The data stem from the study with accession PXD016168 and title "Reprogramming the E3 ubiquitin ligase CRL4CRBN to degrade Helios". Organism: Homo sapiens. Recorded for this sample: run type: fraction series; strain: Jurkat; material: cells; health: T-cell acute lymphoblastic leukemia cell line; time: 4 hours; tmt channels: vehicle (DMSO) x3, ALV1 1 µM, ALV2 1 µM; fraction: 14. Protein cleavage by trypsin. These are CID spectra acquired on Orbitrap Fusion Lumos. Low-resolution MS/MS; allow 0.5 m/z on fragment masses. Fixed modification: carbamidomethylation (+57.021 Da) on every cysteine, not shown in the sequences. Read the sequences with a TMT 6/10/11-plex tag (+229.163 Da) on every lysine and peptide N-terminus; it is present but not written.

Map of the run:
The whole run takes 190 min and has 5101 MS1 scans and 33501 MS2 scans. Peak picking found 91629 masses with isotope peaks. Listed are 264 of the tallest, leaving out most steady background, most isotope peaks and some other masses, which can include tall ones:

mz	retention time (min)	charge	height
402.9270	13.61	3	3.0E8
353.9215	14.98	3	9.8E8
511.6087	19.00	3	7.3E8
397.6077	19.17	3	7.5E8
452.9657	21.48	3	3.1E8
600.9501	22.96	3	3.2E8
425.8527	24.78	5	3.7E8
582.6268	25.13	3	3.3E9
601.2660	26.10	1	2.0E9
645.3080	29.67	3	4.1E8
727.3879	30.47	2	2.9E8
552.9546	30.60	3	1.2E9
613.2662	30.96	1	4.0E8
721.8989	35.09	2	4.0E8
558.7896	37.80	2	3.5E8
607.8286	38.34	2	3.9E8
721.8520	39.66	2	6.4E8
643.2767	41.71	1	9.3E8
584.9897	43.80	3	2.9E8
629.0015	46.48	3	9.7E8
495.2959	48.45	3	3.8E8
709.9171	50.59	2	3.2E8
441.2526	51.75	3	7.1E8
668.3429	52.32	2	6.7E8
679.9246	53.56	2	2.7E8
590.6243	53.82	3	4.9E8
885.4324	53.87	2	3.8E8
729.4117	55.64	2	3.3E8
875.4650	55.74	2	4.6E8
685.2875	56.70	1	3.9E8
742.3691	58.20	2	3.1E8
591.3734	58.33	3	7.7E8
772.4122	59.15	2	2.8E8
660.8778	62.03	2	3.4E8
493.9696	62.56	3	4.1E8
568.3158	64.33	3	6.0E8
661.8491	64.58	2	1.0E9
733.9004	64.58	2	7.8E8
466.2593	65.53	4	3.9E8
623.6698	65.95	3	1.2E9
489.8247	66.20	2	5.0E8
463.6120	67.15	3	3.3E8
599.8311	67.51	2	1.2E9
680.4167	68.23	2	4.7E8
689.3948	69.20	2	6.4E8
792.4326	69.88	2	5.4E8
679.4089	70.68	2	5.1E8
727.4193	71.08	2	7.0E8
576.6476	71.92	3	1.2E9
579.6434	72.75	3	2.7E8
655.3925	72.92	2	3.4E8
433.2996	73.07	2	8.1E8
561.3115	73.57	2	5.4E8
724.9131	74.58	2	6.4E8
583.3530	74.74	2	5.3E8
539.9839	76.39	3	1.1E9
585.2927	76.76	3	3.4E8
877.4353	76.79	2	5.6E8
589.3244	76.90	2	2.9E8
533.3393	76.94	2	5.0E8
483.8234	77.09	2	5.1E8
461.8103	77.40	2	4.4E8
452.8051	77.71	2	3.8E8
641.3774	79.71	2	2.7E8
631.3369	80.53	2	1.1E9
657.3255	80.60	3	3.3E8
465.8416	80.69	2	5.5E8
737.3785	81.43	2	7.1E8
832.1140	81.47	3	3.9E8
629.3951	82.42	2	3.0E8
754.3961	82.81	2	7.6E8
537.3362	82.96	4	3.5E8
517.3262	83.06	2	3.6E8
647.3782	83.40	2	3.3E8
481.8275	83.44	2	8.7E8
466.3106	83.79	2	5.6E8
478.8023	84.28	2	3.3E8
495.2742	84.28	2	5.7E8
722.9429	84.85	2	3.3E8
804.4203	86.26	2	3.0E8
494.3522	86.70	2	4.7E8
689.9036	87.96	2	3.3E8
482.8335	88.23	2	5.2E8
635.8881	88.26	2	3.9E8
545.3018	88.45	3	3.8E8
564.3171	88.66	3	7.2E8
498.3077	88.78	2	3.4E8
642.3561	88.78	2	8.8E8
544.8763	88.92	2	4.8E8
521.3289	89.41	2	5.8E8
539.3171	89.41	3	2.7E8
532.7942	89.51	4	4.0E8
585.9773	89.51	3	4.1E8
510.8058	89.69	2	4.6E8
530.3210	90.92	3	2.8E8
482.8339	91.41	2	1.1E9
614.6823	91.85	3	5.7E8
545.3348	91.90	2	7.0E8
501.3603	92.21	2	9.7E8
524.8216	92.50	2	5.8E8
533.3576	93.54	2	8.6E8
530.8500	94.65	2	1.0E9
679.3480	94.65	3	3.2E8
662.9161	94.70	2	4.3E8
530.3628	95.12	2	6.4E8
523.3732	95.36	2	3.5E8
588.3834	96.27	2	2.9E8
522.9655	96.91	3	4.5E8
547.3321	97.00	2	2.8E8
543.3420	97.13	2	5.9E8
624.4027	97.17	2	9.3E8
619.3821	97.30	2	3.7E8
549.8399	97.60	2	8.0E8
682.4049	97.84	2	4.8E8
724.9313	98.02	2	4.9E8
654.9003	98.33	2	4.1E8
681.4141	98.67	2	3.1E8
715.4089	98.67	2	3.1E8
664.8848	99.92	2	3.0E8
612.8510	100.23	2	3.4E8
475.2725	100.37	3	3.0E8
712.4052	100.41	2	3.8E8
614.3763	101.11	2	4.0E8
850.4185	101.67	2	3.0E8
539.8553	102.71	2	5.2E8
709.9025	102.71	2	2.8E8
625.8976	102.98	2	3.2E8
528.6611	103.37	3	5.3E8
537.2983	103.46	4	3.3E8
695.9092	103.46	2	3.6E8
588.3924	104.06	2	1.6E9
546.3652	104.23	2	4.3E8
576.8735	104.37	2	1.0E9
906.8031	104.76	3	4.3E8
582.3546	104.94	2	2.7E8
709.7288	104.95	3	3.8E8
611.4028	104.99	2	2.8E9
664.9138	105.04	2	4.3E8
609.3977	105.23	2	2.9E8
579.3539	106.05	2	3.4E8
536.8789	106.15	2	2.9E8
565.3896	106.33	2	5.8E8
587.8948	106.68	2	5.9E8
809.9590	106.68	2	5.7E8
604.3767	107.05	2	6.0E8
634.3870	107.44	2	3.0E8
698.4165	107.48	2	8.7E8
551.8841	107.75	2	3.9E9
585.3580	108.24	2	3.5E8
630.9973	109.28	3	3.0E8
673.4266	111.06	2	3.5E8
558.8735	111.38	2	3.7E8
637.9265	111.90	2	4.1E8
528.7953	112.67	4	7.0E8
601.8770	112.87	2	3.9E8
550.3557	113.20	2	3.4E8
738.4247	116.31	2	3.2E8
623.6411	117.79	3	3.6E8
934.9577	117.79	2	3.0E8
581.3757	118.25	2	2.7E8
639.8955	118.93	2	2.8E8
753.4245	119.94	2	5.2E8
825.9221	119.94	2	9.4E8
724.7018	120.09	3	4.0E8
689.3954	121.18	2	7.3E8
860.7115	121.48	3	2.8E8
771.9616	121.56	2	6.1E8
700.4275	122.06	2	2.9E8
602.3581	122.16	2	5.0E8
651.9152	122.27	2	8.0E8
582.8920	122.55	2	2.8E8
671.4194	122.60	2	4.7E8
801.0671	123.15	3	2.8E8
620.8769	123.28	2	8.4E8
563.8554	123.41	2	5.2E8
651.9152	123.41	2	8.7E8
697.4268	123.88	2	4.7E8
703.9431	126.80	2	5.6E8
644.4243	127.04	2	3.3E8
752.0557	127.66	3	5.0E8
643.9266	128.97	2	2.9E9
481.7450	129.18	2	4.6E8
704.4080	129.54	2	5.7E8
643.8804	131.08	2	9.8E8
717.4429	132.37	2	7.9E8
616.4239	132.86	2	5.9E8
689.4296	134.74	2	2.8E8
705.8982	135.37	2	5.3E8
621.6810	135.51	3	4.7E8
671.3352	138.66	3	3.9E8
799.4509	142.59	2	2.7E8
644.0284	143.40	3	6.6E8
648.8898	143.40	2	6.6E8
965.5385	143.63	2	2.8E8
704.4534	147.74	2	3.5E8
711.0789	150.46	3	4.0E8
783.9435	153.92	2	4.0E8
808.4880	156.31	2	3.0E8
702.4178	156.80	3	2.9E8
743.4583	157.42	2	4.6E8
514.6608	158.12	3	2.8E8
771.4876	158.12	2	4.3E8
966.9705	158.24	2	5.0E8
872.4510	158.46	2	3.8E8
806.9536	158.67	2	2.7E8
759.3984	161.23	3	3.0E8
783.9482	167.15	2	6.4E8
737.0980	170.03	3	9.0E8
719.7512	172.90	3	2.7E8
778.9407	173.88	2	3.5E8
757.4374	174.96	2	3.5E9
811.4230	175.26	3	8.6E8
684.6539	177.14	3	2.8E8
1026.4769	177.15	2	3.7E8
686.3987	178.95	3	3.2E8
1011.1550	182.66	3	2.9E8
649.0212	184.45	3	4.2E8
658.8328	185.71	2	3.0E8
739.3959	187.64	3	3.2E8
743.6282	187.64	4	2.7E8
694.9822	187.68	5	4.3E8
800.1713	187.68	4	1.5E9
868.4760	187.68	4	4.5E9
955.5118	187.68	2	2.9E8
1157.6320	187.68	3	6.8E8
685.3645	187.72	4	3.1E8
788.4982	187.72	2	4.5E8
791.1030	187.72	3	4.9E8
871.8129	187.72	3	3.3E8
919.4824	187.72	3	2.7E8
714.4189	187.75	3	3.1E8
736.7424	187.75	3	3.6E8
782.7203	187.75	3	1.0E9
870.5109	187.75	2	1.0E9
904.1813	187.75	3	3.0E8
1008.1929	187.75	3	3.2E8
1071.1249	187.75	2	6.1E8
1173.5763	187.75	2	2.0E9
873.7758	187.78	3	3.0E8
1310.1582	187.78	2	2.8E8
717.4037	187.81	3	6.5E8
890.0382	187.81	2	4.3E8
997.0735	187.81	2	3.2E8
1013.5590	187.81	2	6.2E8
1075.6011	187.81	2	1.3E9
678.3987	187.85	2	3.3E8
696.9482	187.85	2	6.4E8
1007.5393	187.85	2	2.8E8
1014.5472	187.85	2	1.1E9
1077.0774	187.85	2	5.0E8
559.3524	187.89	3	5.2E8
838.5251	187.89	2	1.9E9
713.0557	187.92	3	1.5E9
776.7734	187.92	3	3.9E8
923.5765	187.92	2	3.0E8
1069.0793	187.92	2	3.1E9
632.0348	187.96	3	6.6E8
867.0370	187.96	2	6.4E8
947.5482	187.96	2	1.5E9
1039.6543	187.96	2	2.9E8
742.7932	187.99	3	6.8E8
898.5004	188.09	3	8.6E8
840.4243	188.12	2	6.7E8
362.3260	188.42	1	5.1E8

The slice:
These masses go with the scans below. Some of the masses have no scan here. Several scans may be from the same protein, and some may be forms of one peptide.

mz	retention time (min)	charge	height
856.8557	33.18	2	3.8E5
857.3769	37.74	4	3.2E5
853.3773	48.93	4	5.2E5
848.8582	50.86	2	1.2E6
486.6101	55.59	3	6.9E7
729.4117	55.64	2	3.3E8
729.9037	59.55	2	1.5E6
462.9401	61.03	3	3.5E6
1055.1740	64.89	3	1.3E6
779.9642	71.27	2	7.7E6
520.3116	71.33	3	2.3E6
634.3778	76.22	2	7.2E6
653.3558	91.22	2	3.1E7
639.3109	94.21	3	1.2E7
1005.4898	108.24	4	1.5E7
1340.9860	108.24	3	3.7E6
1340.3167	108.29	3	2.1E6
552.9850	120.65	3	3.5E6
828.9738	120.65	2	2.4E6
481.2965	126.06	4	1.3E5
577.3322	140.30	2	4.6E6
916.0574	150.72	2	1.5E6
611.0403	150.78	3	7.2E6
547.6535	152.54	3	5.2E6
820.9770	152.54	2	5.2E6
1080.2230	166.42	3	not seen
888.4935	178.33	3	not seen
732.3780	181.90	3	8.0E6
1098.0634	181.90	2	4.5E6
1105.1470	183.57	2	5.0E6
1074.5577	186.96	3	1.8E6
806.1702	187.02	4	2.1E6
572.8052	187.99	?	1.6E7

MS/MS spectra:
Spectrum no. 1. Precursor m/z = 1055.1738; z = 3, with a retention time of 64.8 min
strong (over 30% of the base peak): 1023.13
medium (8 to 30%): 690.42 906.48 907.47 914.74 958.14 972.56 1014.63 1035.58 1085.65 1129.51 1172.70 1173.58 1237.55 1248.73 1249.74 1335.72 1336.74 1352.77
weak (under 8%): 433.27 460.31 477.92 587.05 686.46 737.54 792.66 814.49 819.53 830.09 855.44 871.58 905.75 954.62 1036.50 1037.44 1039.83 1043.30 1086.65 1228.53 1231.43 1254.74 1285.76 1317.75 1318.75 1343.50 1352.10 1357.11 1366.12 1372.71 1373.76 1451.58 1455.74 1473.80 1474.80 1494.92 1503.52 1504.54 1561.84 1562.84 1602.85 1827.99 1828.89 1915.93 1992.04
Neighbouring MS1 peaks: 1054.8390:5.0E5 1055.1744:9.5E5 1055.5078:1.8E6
Fragment annotation:
m/z 433.27: y4
m/z 690.42: y7
m/z 819.53: y8
m/z 906.48: y9
m/z 1035.58: y10
m/z 1172.70: y11
m/z 587.05: y11^2+
m/z 1285.76: y12
m/z 1372.71: y13
m/z 1473.80: y14
m/z 737.54: y14^2+
m/z 1602.85: y15
m/z 914.74: y17^2+
m/z 1915.93: y18
m/z 1352.77: y25^2+
m/z 460.31: b2
m/z 686.46: b4
m/z 814.49: b5
m/z 871.58: b6
m/z 972.56: b7
m/z 1085.65: b8
m/z 1248.73: b9
m/z 1335.72: b10
m/z 1561.84: b12
m/z 1992.04: b16
m/z 1129.51: b18^2+
m/z 1237.55: b20^2+
m/z 1366.12: b23^2+
m/z 1455.74: y14-H2O
m/z 954.62: b7-H2O
m/z 1317.75: b10-H2O
m/z 907.47: y9 M+1
m/z 1036.50: y10 M+1
m/z 1086.65: b8 M+1
m/z 1173.58: y11 M+1
m/z 1249.74: b9 M+1
m/z 1336.74: b10 M+1
m/z 1373.76: y13 M+1
m/z 1474.80: y14 M+1
m/z 1562.84: b12 M+1
Putative peptide: TEPEQGTLYSPEQ(+0.98)TSLHESEGSLGNSR
ID confidence: 0.60
Close rivals: TEPEQGTLYSPEQTSLHESEGSLGNSR picked at isotope +1 (prob. 0.30)
The 1 Da shift has two readings: isotope or deamidation.

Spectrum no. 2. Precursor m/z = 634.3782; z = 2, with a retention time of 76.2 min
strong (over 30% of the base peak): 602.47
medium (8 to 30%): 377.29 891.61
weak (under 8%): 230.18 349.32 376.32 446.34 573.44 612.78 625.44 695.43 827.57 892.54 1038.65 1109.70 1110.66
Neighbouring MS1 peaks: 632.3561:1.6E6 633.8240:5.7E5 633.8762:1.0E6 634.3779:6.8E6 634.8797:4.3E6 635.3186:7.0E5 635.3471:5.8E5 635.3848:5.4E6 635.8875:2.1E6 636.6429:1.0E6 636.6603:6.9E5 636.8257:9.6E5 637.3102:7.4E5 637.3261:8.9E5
Fragment annotation:
m/z 376.32: y1
m/z 891.61: y6
m/z 377.29: b1
m/z 573.44: b3
m/z 892.54: b6
m/z 349.32: a1
m/z 446.34: a2
m/z 625.44: precursor-H2O^2+
Putative peptide: FPVATM(+15.99)K
ID confidence: 0.99

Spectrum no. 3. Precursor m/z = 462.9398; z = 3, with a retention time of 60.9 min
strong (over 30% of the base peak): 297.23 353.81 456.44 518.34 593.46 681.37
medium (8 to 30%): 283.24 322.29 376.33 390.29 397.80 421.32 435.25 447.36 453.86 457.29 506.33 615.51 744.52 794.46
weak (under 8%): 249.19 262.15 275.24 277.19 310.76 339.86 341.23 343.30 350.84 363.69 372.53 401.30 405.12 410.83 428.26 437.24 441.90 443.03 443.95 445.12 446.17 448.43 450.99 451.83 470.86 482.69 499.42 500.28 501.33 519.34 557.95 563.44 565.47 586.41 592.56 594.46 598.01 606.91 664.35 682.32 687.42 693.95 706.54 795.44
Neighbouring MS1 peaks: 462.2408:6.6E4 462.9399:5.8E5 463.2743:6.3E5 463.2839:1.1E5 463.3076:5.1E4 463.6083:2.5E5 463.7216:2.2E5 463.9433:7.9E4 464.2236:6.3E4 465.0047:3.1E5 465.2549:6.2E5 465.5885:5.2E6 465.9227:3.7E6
Fragment annotation:
m/z 262.15: y2
m/z 390.29: y3
m/z 518.34: y4
m/z 681.37: y5
m/z 341.23: y5^2+
m/z 794.46: y6
m/z 397.80: y6^2+
m/z 343.30: b1
m/z 456.44: b2
m/z 593.46: b3
m/z 297.23: b3^2+
m/z 706.54: b4
m/z 353.81: b4^2+
m/z 435.25: b5^2+
m/z 606.91: b8^2+
m/z 565.47: a3
m/z 457.29: b2 M+1
m/z 519.34: y4 M+1
m/z 594.46: b3 M+1
m/z 682.32: y5 M+1
m/z 795.44: y6 M+1
Putative peptide: LLHIYQQSR
ID confidence: 0.99

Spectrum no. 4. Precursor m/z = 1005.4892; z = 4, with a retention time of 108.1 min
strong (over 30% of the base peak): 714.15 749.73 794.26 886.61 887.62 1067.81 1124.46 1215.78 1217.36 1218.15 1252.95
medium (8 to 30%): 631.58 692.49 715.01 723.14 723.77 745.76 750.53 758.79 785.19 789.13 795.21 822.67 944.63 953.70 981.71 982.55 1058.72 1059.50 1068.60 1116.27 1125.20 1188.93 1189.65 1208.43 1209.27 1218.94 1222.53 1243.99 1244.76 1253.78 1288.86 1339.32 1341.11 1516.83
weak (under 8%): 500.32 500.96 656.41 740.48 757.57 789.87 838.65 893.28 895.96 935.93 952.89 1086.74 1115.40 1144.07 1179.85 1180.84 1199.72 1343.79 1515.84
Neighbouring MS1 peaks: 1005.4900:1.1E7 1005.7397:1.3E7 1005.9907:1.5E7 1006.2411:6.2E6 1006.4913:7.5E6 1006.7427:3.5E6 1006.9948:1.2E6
Fragment annotation:
m/z 692.49: y4
m/z 631.58: y9^2+
m/z 745.76: y11^2+
m/z 789.13: y12^2+
m/z 838.65: y13^2+
m/z 895.96: y14^2+
m/z 1067.81: y18^2+
m/z 1188.93: y20^2+
m/z 1217.36: y21^2+
m/z 1252.95: y22^2+
m/z 656.41: b4
m/z 757.57: b5
m/z 886.61: b6
m/z 1086.74: b8
m/z 1215.78: b9
m/z 1343.79: b10
m/z 723.14: b11^2+
m/z 1515.84: b12
m/z 794.26: b13^2+
m/z 822.67: b14^2+
m/z 1222.53: b22^2+
m/z 1179.85: y20-H2O^2+
m/z 740.48: b5-NH3
m/z 981.71: b7-H2O or y16^2+
m/z 1124.46: y8 or y19^2+
Putative peptide: LNAQTEISEQTAAGELDGGNDVSDLHSSEETNTK
ID confidence: 0.99

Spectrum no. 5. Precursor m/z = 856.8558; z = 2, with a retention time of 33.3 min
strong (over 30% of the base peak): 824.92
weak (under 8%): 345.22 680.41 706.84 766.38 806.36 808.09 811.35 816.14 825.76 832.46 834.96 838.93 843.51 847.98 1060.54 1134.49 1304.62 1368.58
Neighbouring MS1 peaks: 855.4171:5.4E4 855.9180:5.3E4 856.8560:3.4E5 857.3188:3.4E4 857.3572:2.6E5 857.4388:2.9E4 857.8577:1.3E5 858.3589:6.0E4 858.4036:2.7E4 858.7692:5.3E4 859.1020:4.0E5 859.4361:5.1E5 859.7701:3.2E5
Fragment annotation:
m/z 1368.58: y11
m/z 345.22: b1
m/z 680.41: b4
m/z 843.51: b5
m/z 1060.54: b7
m/z 1304.62: b9-NH3
m/z 847.98: precursor-H2O^2+
Putative peptide: DSFTYGCNM(+15.99)CGR
ID confidence: 0.90

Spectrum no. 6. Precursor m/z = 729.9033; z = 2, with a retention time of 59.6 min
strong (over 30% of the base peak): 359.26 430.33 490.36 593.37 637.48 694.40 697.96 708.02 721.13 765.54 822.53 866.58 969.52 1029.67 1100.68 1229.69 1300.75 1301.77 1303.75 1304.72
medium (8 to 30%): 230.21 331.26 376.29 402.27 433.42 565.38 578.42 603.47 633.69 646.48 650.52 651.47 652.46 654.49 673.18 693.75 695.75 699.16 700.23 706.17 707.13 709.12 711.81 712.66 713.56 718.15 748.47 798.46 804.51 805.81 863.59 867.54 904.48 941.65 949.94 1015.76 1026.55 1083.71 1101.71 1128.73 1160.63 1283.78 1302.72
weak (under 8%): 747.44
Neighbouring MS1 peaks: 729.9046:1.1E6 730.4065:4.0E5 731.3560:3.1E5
Fragment annotation:
m/z 376.29: y1
m/z 433.42: y2
m/z 490.36: y3
m/z 637.48: y4
m/z 765.54: y5
m/z 866.58: y6
m/z 1029.67: y7
m/z 1100.68: y8
m/z 359.26: b1
m/z 430.33: b2
m/z 593.37: b3
m/z 694.40: b4
m/z 822.53: b5
m/z 969.52: b6
m/z 1026.55: b7
m/z 747.44: y5-H2O
m/z 748.47: y5-NH3
m/z 804.51: b5-H2O
m/z 331.26: a1
m/z 402.27: a2
m/z 565.38: a3
m/z 1083.71: b8 or y8-NH3
m/z 721.13: precursor-H2O^2+
m/z 867.54: y6 M+1
m/z 1101.71: y8 M+1
Putative peptide: Q(+0.98)AYTQFGGK
ID confidence: 0.99

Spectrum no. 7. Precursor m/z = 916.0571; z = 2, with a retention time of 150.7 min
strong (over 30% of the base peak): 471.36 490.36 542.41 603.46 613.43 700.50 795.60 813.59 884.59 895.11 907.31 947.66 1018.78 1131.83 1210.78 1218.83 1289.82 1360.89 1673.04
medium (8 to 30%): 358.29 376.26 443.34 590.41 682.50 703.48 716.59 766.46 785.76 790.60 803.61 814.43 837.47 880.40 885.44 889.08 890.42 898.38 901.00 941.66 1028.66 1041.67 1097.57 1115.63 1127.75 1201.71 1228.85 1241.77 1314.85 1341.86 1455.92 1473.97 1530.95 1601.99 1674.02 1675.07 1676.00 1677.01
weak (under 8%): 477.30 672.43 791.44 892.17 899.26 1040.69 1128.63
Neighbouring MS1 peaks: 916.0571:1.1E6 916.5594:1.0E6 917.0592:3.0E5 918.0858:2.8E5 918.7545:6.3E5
Fragment annotation:
m/z 376.26: y1
m/z 490.36: y2
m/z 603.46: y3
m/z 716.59: y4
m/z 803.61: y5
m/z 947.66: y7
m/z 1018.78: y8
m/z 1131.83: y9
m/z 1218.83: y10
m/z 1289.82: y11
m/z 1360.89: y12
m/z 1473.97: y13
m/z 1530.95: y14
m/z 358.29: b2
m/z 471.36: b3
m/z 542.41: b4
m/z 613.43: b5
m/z 700.50: b6
m/z 813.59: b7
m/z 884.59: b8
m/z 941.66: b9
m/z 1028.66: b10
m/z 1115.63: b11
m/z 1228.85: b12
m/z 1341.86: b13
m/z 1455.92: b14
m/z 1201.71: y10-NH3
m/z 682.50: b6-H2O
m/z 795.60: b7-H2O
m/z 1210.78: b12-H2O
m/z 443.34: a3
m/z 907.31: precursor-H2O^2+
m/z 814.43: b7 M+1
m/z 885.44: b8 M+1
Putative peptide: AGLAASIAGSSIINK
ID confidence: 0.99

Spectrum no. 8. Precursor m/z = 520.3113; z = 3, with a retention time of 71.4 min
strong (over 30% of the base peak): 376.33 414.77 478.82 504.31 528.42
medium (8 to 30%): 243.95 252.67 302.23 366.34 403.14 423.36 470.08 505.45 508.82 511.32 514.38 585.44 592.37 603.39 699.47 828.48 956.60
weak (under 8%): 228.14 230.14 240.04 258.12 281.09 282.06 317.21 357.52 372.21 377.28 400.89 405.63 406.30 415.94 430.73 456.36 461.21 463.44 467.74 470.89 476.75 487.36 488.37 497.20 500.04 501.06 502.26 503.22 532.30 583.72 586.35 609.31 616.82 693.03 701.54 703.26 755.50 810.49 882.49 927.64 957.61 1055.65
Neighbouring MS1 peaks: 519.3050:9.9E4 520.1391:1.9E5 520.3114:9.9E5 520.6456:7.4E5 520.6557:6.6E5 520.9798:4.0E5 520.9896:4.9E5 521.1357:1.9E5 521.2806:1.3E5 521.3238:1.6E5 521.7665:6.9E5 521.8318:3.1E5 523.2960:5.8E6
Fragment annotation:
m/z 376.33: y1
m/z 504.31: y2
m/z 252.67: y2^2+
m/z 603.39: y3
m/z 302.23: y3^2+
m/z 366.34: y4^2+
m/z 430.73: y5^2+
m/z 456.36: b2
m/z 585.44: b3
m/z 699.47: b4
m/z 828.48: b5
m/z 414.77: b5^2+
m/z 956.60: b6
m/z 478.82: b6^2+
m/z 1055.65: b7
m/z 528.42: b7^2+
m/z 592.37: b8^2+
m/z 487.36: y2-NH3
m/z 470.08: b6-H2O^2+
m/z 514.38: precursor-H2O^3+
m/z 377.28: y1 M+1
m/z 505.45: y2 M+1
m/z 586.35: b3 M+1
m/z 957.61: b6 M+1
Putative peptide: LLENEQVQK
ID confidence: 0.99

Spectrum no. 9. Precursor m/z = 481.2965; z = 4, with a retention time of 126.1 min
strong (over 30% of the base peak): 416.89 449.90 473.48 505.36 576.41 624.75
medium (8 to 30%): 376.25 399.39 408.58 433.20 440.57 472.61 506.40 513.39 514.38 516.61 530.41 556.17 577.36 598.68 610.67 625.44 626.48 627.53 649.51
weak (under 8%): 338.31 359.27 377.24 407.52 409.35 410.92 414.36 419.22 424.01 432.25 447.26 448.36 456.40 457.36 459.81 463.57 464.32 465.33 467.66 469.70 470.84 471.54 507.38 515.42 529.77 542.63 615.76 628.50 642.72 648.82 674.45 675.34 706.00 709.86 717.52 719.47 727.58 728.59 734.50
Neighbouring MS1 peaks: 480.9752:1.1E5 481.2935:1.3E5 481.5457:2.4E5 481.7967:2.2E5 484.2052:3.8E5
Fragment annotation:
m/z 376.25: y1
m/z 505.36: y2
m/z 576.41: y3
m/z 598.68: y8^2+
m/z 414.36: b2
m/z 513.39: b3
m/z 626.48: b4
m/z 727.58: b5
m/z 556.17: b8^2+
m/z 624.75: b9^2+
m/z 416.89: b9^3+
m/z 449.90: b10^3+
m/z 473.48: b11^3+
m/z 516.61: b12^3+
m/z 433.20: y9^3+ or b6^2+
m/z 377.24: y1 M+1
m/z 577.36: y3 M+1
Putative peptide: ALVITHFVHVAEK
ID confidence: 0.99

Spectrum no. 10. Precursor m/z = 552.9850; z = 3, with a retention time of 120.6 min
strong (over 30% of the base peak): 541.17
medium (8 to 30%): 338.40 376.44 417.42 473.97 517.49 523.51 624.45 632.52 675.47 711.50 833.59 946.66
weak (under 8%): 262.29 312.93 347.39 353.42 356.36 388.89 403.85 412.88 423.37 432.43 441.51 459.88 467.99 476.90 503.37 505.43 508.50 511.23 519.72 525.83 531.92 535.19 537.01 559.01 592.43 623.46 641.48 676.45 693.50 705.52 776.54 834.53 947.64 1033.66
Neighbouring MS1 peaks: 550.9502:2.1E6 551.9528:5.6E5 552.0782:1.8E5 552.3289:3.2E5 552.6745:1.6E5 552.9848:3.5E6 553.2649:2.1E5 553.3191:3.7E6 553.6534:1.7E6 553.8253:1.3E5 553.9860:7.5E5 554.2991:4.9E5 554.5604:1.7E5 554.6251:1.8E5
Fragment annotation:
m/z 376.44: y1
m/z 523.51: y2
m/z 624.45: y3
m/z 312.93: y3^2+
m/z 711.50: y4
m/z 356.36: y4^2+
m/z 441.51: y6^2+
m/z 592.43: b3
m/z 705.52: b4
m/z 776.54: b5
m/z 388.89: b5^2+
m/z 833.59: b6
m/z 417.42: b6^2+
m/z 946.66: b7
m/z 473.97: b7^2+
m/z 1033.66: b8
m/z 517.49: b8^2+
m/z 432.43: y6-H2O^2+
m/z 508.50: b8-H2O^2+
m/z 559.01: b9-H2O^2+
m/z 834.53: b6 M+1
m/z 947.64: b7 M+1
Putative peptide: FQSIAGLSTM(+15.99)K
ID confidence: 0.99

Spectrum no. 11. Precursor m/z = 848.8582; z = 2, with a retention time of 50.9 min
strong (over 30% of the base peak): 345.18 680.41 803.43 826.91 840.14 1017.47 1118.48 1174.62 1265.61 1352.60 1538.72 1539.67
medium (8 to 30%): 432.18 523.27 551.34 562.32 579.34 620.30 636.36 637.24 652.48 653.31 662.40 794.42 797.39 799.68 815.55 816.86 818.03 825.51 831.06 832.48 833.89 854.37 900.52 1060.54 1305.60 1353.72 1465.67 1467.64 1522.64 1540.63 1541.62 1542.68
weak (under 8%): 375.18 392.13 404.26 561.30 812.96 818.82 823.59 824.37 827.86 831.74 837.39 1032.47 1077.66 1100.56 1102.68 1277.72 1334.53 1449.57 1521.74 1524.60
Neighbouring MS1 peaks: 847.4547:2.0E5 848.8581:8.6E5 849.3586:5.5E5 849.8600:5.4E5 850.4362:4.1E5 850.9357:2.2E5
Against scan 5, the neutral mass is about 16.00 Da lighter. Shared peaks include scan 5's b1, b4 and b7. Shifted by that mass: scan 5's y11 to 1352.60.
Fragment annotation:
m/z 392.13: y3
m/z 523.27: y4
m/z 797.39: y6
m/z 854.37: y7
m/z 1017.47: y8
m/z 1118.48: y9
m/z 1265.61: y10
m/z 1352.60: y11
m/z 345.18: b1
m/z 432.18: b2
m/z 579.34: b3
m/z 680.41: b4
m/z 900.52: b6
m/z 1060.54: b7
m/z 1174.62: b8
m/z 1305.60: b9
m/z 1465.67: b10
m/z 1522.64: b11
m/z 375.18: y3-NH3
m/z 620.30: y5-NH3
m/z 837.39: y7-NH3
m/z 1100.56: y9-H2O
m/z 1334.53: y11-H2O
m/z 561.30: b3-H2O
m/z 562.32: b3-NH3
m/z 662.40: b4-H2O
m/z 825.51: b5-H2O
m/z 404.26: a2
m/z 551.34: a3
m/z 652.48: a4
m/z 815.55: a5
m/z 1032.47: a7
m/z 1277.72: a9
m/z 840.14: precursor-H2O^2+
m/z 1353.72: y11 M+1
Putative peptide: DSFTYGCNMCGR
ID confidence: 0.99

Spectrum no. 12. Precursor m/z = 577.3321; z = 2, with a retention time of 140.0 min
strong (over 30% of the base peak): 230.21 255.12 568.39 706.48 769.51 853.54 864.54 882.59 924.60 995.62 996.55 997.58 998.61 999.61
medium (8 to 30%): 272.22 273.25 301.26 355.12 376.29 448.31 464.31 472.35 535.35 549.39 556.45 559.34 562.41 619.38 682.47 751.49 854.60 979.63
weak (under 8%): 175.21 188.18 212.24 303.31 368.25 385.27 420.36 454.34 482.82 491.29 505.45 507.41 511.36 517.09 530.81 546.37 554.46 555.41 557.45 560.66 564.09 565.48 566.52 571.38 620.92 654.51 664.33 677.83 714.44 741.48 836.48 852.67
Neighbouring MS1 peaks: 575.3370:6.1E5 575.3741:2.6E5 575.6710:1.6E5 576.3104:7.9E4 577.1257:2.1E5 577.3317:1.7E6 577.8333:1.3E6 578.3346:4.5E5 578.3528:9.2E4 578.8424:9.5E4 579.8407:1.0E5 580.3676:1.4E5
Fragment annotation:
m/z 175.21: y1
m/z 272.22: y2
m/z 385.27: y3
m/z 472.35: y4
m/z 619.38: y5
m/z 706.48: y6
m/z 853.54: y7
m/z 301.26: b1
m/z 448.31: b2
m/z 535.35: b3
m/z 682.47: b4
m/z 769.51: b5
m/z 882.59: b6
m/z 979.63: b7
m/z 368.25: y3-NH3
m/z 454.34: y4-H2O
m/z 836.48: y7-NH3
m/z 664.33: b4-H2O
m/z 751.49: b5-H2O
m/z 864.54: b6-H2O
m/z 420.36: a2
m/z 507.41: a3
m/z 654.51: a4
m/z 741.48: a5
m/z 568.39: precursor-H2O^2+
m/z 854.60: y7 M+1
Putative peptide: AFSFSLPR
ID confidence: 0.99

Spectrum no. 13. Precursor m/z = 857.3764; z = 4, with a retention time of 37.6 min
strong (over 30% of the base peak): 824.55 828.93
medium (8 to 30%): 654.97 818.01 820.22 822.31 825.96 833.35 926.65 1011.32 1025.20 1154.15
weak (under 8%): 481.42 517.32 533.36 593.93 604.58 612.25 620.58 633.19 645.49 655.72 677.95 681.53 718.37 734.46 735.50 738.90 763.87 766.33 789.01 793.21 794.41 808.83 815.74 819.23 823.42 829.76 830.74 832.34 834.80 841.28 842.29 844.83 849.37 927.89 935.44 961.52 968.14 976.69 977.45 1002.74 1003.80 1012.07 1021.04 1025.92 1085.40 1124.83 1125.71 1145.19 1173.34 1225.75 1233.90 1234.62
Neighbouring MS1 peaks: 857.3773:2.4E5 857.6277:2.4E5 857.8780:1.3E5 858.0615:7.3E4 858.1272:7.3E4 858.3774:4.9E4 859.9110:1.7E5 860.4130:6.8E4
Fragment annotation:
m/z 533.36: y4
m/z 935.44: y8
m/z 654.97: y11^2+
m/z 1025.20: y15^2+
m/z 517.32: b3
m/z 718.37: b5
m/z 832.34: b6
m/z 961.52: b7
m/z 1011.32: b15-H3PO4^2+
Putative peptide: SSLSNNECGSLDKTS(+79.97)PEM(+15.99)SNSNNDER
ID confidence: 0.85

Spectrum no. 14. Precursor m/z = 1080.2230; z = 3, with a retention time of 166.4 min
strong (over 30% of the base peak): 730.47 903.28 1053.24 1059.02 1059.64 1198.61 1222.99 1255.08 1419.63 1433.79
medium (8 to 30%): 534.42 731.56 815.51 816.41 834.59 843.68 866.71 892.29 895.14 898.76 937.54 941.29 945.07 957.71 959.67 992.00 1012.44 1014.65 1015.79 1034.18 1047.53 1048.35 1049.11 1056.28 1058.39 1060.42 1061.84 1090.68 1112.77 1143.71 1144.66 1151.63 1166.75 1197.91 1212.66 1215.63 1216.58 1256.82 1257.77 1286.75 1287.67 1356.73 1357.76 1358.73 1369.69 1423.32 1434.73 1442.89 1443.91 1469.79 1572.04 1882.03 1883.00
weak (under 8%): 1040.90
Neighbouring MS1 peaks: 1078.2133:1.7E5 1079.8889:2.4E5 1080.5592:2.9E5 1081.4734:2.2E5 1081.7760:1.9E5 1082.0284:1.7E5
Fragment annotation:
m/z 534.42: y3
m/z 730.47: y5
m/z 843.68: y6
m/z 957.71: y7
m/z 1014.65: y8
m/z 1143.71: y9
m/z 1256.82: y10
m/z 1442.89: y11
m/z 1572.04: y12
m/z 903.28: y14^2+
m/z 1090.68: y18^2+
m/z 1212.66: y20^2+
m/z 815.51: b5
m/z 1059.64: b7
m/z 1215.63: b9
m/z 1286.75: b10
m/z 1433.79: b11
m/z 834.59: b13^2+
m/z 992.00: b15^2+
m/z 1198.61: b19^2+
m/z 1255.08: b20^2+
m/z 1053.24: y17-H2O^2+
m/z 1423.32: b24-H2O^2+
m/z 731.56: y5 M+1
m/z 816.41: b5 M+1
m/z 1144.66: y9 M+1
m/z 1216.58: b9 M+1
m/z 1257.77: y10 M+1
m/z 1287.67: b10 M+1
m/z 1434.73: b11 M+1
m/z 1443.91: y11 M+1
Putative peptide: DIIEDEDGVAM(+15.99)PHQ(+0.98)WLEGNLPVSAK
ID confidence: 0.85

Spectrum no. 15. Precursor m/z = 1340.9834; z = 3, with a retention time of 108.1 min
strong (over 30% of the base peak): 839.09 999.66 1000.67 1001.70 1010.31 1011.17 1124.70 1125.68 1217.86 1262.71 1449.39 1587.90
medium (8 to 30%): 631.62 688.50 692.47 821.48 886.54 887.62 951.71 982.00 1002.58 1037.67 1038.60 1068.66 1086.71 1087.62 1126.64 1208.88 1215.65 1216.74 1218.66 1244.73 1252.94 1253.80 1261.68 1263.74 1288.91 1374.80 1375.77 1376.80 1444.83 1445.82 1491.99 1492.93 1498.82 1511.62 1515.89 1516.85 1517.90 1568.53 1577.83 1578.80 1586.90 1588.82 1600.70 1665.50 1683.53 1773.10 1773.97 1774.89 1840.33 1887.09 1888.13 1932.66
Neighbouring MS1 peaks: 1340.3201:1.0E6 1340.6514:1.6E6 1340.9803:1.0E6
Fragment annotation:
m/z 951.71: y6
m/z 1038.60: y7
m/z 1262.71: y9
m/z 1375.77: y10
m/z 688.50: y10^2+
m/z 1577.83: y12
m/z 839.09: y13^2+
m/z 982.00: y16^2+
m/z 1010.31: y17^2+
m/z 1124.70: y19^2+
m/z 1217.86: y21^2+
m/z 1288.91: y23^2+
m/z 1511.62: y27^2+
m/z 886.54: b6
m/z 999.66: b7
m/z 1086.71: b8
m/z 1215.65: b9
m/z 1444.83: b11
m/z 1515.89: b12
m/z 1586.90: b13
m/z 1491.99: b27^2+
m/z 1498.82: b12-NH3
m/z 1263.74: y9 M+1
m/z 1376.80: y10 M+1
m/z 1578.80: y12 M+1
Putative peptide: LNAQTEISEQTAAGELDGGNDVSDLHSSEETN(+0.98)TK picked at isotope +1
ID confidence: 0.65
Close rivals: LNAQTEISEQTAAGELDGGN(+0.98)DVSDLHSSEETNTK picked at isotope +1 (prob. 0.20)

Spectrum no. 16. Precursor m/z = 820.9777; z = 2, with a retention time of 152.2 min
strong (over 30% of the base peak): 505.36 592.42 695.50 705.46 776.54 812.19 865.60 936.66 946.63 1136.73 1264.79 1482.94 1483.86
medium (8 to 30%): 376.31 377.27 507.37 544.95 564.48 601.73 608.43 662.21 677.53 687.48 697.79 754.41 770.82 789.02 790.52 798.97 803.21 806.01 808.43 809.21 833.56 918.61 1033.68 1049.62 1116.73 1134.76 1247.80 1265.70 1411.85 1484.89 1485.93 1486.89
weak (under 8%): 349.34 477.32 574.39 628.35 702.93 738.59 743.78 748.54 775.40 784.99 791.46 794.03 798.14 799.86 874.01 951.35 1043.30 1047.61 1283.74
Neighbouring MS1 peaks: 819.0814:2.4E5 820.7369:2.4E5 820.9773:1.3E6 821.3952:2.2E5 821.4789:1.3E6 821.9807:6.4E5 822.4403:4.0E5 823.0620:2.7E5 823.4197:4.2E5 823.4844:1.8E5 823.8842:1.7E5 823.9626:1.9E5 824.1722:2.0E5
Compared with scan 10, this peptide measures about 15.99 Da lighter. The peaks in common include scan 10's b3, b4, b5, b6, b7, b8 and y1. Moved by the same mass: scan 10's y2 to 507.37, y3 to 608.43, y4 to 695.50.
Fragment annotation:
m/z 376.31: y1
m/z 507.37: y2
m/z 608.43: y3
m/z 695.50: y4
m/z 808.43: y5
m/z 865.60: y6
m/z 936.66: y7
m/z 1049.62: y8
m/z 1136.73: y9
m/z 1264.79: y10
m/z 377.27: b1
m/z 505.36: b2
m/z 592.42: b3
m/z 705.46: b4
m/z 776.54: b5
m/z 833.56: b6
m/z 946.63: b7
m/z 1033.68: b8
m/z 1134.76: b9
m/z 790.52: y5-H2O
m/z 574.39: b3-H2O
m/z 687.48: b4-H2O
m/z 1116.73: b9-H2O
m/z 349.34: a1
m/z 477.32: a2
m/z 564.48: a3
m/z 677.53: a4
m/z 748.54: a5
m/z 918.61: y7-H2O or a7
m/z 1247.80: y10-NH3 or b10-H2O
m/z 812.19: precursor-H2O^2+
Putative peptide: FQSIAGLSTMK
ID confidence: 0.99

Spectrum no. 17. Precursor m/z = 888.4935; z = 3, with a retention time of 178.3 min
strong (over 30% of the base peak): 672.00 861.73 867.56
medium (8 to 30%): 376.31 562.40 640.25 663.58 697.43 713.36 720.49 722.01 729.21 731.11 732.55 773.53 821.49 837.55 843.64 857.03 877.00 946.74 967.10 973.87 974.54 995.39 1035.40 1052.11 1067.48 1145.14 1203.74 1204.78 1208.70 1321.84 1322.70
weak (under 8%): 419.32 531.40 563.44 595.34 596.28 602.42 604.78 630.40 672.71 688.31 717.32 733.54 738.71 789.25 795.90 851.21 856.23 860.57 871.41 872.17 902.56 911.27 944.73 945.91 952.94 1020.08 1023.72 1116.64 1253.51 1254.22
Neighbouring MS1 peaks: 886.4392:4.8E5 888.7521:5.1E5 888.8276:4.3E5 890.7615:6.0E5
Fragment annotation: none made
Putative peptide: none found

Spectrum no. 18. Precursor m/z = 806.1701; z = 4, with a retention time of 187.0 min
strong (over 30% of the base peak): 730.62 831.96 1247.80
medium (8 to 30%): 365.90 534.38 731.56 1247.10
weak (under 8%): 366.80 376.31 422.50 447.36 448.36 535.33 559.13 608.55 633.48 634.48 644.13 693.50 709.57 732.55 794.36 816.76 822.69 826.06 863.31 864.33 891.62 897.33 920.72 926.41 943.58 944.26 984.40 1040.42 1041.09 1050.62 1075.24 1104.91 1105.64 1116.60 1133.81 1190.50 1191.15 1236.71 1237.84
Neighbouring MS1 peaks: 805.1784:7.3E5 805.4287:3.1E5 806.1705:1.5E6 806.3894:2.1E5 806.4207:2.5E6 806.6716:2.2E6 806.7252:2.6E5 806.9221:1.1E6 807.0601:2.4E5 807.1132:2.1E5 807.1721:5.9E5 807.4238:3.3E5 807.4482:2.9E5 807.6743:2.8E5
Fragment annotation:
m/z 376.31: y1
m/z 447.36: y2
m/z 534.38: y3
m/z 633.48: y4
m/z 730.62: y5
m/z 365.90: y5^2+
m/z 1116.60: b8
m/z 926.41: b6-H2O
m/z 1237.84: b20-H2O^2+
m/z 448.36: y2 M+1
m/z 535.33: y3 M+1
m/z 634.48: y4 M+1
m/z 731.56: y5 M+1
Putative peptide: DIIEDEDGVAMPHQWLEGNLPVSAK
ID confidence: 0.90

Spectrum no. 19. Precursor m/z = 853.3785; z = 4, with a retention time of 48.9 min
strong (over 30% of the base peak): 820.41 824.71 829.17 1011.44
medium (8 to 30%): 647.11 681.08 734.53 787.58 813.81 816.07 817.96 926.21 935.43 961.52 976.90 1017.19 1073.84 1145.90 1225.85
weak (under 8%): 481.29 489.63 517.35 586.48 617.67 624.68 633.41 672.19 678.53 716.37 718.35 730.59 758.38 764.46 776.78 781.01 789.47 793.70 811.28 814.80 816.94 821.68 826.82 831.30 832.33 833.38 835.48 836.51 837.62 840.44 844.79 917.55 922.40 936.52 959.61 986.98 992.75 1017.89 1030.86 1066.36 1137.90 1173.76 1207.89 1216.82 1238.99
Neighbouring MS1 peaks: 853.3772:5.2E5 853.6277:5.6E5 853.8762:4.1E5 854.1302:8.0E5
Relative to scan 13, the neutral mass is about 15.99 Da lighter. The peaks in common include that scan's b3, b5, b6, b7 and y8. Shifted by that mass, divided by the ion's charge: scan 13's y15^2+ to 1017.19.
Fragment annotation:
m/z 734.53: y6
m/z 935.43: y8
m/z 1066.36: y9
m/z 781.01: y13^2+
m/z 1017.19: y15^2+
m/z 1073.84: y16^2+
m/z 1145.90: y18^2+
m/z 1225.85: y19^2+
m/z 517.35: b3
m/z 718.35: b5
m/z 832.33: b6
m/z 961.52: b7
m/z 926.21: b13^2+
m/z 976.90: b14^2+
m/z 1011.44: b15-H3PO4^2+
m/z 647.11: y5 or y11^2+
m/z 829.17: precursor-H3PO4^4+
m/z 936.52: y8 M+1
Putative peptide: SSLSNNECGSLDKTS(+79.97)PEMSNSNNDER
ID confidence: 0.85

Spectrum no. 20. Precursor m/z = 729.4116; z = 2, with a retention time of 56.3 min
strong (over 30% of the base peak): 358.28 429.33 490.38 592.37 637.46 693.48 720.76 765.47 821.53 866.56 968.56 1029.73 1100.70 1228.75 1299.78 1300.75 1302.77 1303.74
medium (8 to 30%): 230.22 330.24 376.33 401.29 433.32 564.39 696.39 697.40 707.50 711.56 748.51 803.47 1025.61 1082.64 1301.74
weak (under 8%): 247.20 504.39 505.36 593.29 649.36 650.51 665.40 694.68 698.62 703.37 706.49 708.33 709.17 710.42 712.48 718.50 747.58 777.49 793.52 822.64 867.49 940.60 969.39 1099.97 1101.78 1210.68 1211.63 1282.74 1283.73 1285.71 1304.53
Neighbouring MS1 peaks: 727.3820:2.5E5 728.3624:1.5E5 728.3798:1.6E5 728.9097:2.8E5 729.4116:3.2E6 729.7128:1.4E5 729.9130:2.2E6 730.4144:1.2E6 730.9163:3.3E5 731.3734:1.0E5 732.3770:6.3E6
Against scan 6, the neutral mass is about 0.98 Da lighter. The peaks in common include scan 6's y1, y2, y3, y4, y5, y6, y7 and y8.
Fragment annotation:
m/z 376.33: y1
m/z 433.32: y2
m/z 490.38: y3
m/z 637.46: y4
m/z 765.47: y5
m/z 866.56: y6
m/z 1029.73: y7
m/z 1100.70: y8
m/z 358.28: b1
m/z 429.33: b2
m/z 592.37: b3
m/z 693.48: b4
m/z 821.53: b5
m/z 968.56: b6
m/z 1025.61: b7
m/z 1082.64: b8
m/z 747.58: y5-H2O
m/z 748.51: y5-NH3
m/z 803.47: b5-H2O
m/z 330.24: a1
m/z 401.29: a2
m/z 564.39: a3
m/z 665.40: a4
m/z 793.52: a5
m/z 940.60: a6
m/z 720.76: precursor-H2O^2+
m/z 593.29: b3 M+1
m/z 694.68: b4 M+1
m/z 822.64: b5 M+1
m/z 867.49: y6 M+1
m/z 969.39: b6 M+1
m/z 1101.78: y8 M+1
Putative peptide: QAYTQFGGK
ID confidence: 0.99

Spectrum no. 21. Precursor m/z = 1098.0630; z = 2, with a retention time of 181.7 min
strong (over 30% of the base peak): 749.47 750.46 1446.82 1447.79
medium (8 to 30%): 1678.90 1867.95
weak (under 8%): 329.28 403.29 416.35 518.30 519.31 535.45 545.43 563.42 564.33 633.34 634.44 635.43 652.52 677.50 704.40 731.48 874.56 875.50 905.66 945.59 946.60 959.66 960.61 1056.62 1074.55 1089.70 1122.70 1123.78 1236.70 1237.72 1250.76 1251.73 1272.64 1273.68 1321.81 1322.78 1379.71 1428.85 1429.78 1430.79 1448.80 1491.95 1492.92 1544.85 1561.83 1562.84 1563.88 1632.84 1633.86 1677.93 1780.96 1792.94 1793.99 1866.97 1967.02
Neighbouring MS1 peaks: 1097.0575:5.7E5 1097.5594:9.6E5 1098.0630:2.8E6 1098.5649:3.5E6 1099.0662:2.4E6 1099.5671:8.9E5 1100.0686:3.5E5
Fragment annotation:
m/z 403.29: y3
m/z 518.30: y4
m/z 633.34: y5
m/z 704.40: y6
m/z 874.56: y8
m/z 945.59: y9
m/z 1236.70: y11
m/z 1446.82: y13
m/z 1561.83: y14
m/z 329.28: b1
m/z 416.35: b2
m/z 563.42: b3
m/z 634.44: b4
m/z 749.47: b5
m/z 959.66: b7
m/z 1122.70: b8
m/z 1250.76: b9
m/z 1321.81: b10
m/z 1491.95: b12
m/z 1562.84: b13
m/z 1677.93: b14
m/z 1792.94: b15
m/z 1429.78: y13-NH3
m/z 545.43: b3-H2O
m/z 731.48: b5-H2O
m/z 535.45: a3
m/z 519.31: y4 M+1
m/z 564.33: b3 M+1
m/z 635.43: b4 M+1
m/z 750.46: b5 M+1
m/z 875.50: y8 M+1
m/z 1251.73: b9 M+1
m/z 1430.79: y13-NH3 M+1
m/z 1563.88: b13 M+1
Putative peptide: VSFADPIYQAGLADDIDR
ID confidence: 0.99

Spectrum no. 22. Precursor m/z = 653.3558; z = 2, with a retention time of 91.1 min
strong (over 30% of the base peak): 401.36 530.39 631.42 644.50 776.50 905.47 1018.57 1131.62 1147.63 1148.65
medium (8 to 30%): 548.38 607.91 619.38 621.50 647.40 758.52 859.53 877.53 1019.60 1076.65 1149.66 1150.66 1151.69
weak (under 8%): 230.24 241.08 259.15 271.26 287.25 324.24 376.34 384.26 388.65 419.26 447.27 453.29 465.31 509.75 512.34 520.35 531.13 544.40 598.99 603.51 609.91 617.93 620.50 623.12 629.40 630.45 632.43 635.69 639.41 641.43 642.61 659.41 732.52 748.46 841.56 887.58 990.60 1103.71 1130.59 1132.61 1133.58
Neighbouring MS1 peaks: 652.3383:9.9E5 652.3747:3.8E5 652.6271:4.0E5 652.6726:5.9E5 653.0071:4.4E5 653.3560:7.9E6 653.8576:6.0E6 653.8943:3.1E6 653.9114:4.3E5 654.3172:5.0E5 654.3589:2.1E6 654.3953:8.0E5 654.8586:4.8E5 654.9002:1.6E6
Fragment annotation:
m/z 401.36: y3
m/z 530.39: y4
m/z 659.41: y5
m/z 758.52: y6
m/z 859.53: y7
m/z 1019.60: y8
m/z 287.25: b1
m/z 447.27: b2
m/z 548.38: b3
m/z 647.40: b4
m/z 776.50: b5
m/z 905.47: b6
m/z 1018.57: b7
m/z 1131.62: b8
m/z 271.26: y2-NH3
m/z 384.26: y3-NH3
m/z 512.34: y4-H2O
m/z 641.43: y5-H2O
m/z 841.56: y7-H2O
m/z 629.40: b4-H2O
m/z 887.58: b6-H2O
m/z 419.26: a2
m/z 520.35: a3
m/z 619.38: a4
m/z 748.46: a5
m/z 877.53: a6
m/z 990.60: a7
m/z 644.50: precursor-H2O^2+
m/z 630.45: b4-H2O M+1
m/z 1132.61: b8 M+1
Putative peptide: GCTVEELLR
ID confidence: 0.99

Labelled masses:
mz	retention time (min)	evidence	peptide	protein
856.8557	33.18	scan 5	DSFTYGCNM(+15.99)CGR	ZNF217
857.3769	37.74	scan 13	SSLSNNECGSLDKTS(+79.97)PEM(+15.99)SNSNNDER	RIF1
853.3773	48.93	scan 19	SSLSNNECGSLDKTS(+79.97)PEMSNSNNDER	RIF1
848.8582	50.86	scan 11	DSFTYGCNMCGR	ZNF217
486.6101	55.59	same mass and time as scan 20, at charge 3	QAYTQFGGK	PSMA4
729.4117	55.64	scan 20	QAYTQFGGK	PSMA4
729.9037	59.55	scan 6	Q(+0.98)AYTQFGGK	PSMA4
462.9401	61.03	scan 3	LLHIYQQSR	RASGRP2
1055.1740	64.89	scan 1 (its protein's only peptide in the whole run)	TEPEQGTLYSPEQ(+0.98)TSLHESEGSLGNSR (uncertain)	PKP4 (rests on one peptide)
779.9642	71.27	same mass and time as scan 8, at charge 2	LLENEQVQK	GCC2
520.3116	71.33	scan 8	LLENEQVQK	GCC2
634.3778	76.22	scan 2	FPVATM(+15.99)K	RIF1
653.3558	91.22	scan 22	GCTVEELLR	RASGRP2
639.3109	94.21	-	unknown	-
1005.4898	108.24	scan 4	LNAQTEISEQTAAGELDGGNDVSDLHSSEETNTK	RIF1
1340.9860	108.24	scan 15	LNAQTEISEQTAAGELDGGNDVSDLHSSEETN(+0.98)TK picked at isotope +1 (uncertain)	RIF1
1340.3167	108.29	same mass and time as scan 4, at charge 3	LNAQTEISEQTAAGELDGGNDVSDLHSSEETNTK	RIF1
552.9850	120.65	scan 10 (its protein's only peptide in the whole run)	FQSIAGLSTM(+15.99)K	SMC6 (rests on one peptide)
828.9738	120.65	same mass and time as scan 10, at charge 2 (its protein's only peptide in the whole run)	FQSIAGLSTM(+15.99)K	SMC6 (rests on one peptide)
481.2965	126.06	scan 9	ALVITHFVHVAEK	RASGRP2
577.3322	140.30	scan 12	AFSFSLPR	RASGRP2
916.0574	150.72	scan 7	AGLAASIAGSSIINK	DGKH
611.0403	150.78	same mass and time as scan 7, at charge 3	AGLAASIAGSSIINK	DGKH
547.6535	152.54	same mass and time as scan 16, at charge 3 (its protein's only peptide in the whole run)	FQSIAGLSTMK	SMC6 (rests on one peptide)
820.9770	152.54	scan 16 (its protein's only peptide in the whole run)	FQSIAGLSTMK	SMC6 (rests on one peptide)
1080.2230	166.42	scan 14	DIIEDEDGVAM(+15.99)PHQ(+0.98)WLEGNLPVSAK	DGKH
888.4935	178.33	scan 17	unknown	-
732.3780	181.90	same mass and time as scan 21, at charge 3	VSFADPIYQAGLADDIDR	RIF1
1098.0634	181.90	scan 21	VSFADPIYQAGLADDIDR	RIF1
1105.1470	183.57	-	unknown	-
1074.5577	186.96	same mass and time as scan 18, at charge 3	DIIEDEDGVAMPHQWLEGNLPVSAK	DGKH
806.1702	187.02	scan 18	DIIEDEDGVAMPHQWLEGNLPVSAK	DGKH
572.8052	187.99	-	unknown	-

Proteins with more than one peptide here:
- Scans 2, 4, 13, 15, 19 and 21: 4 peptides of Telomere-associated protein RIF1 (RIF1, Q5UIP0). These scans cover residues 696-702, 1148-1173, 1984-2017 and 2204-2221 of its 2472 residues.
- Scans 3, 9, 12 and 22: 4 peptides of RAS guanyl-releasing protein 2 (RASGRP2, Q7LDG7). These scans cover residues 10-18, 56-64, 221-233 and 574-581 of its 609 residues.
- Scans 7, 14 and 18: 2 peptides of Diacylglycerol kinase eta (DGKH, Q86XP1). These scans cover residues 236-260 and 726-740 of its 1220 residues.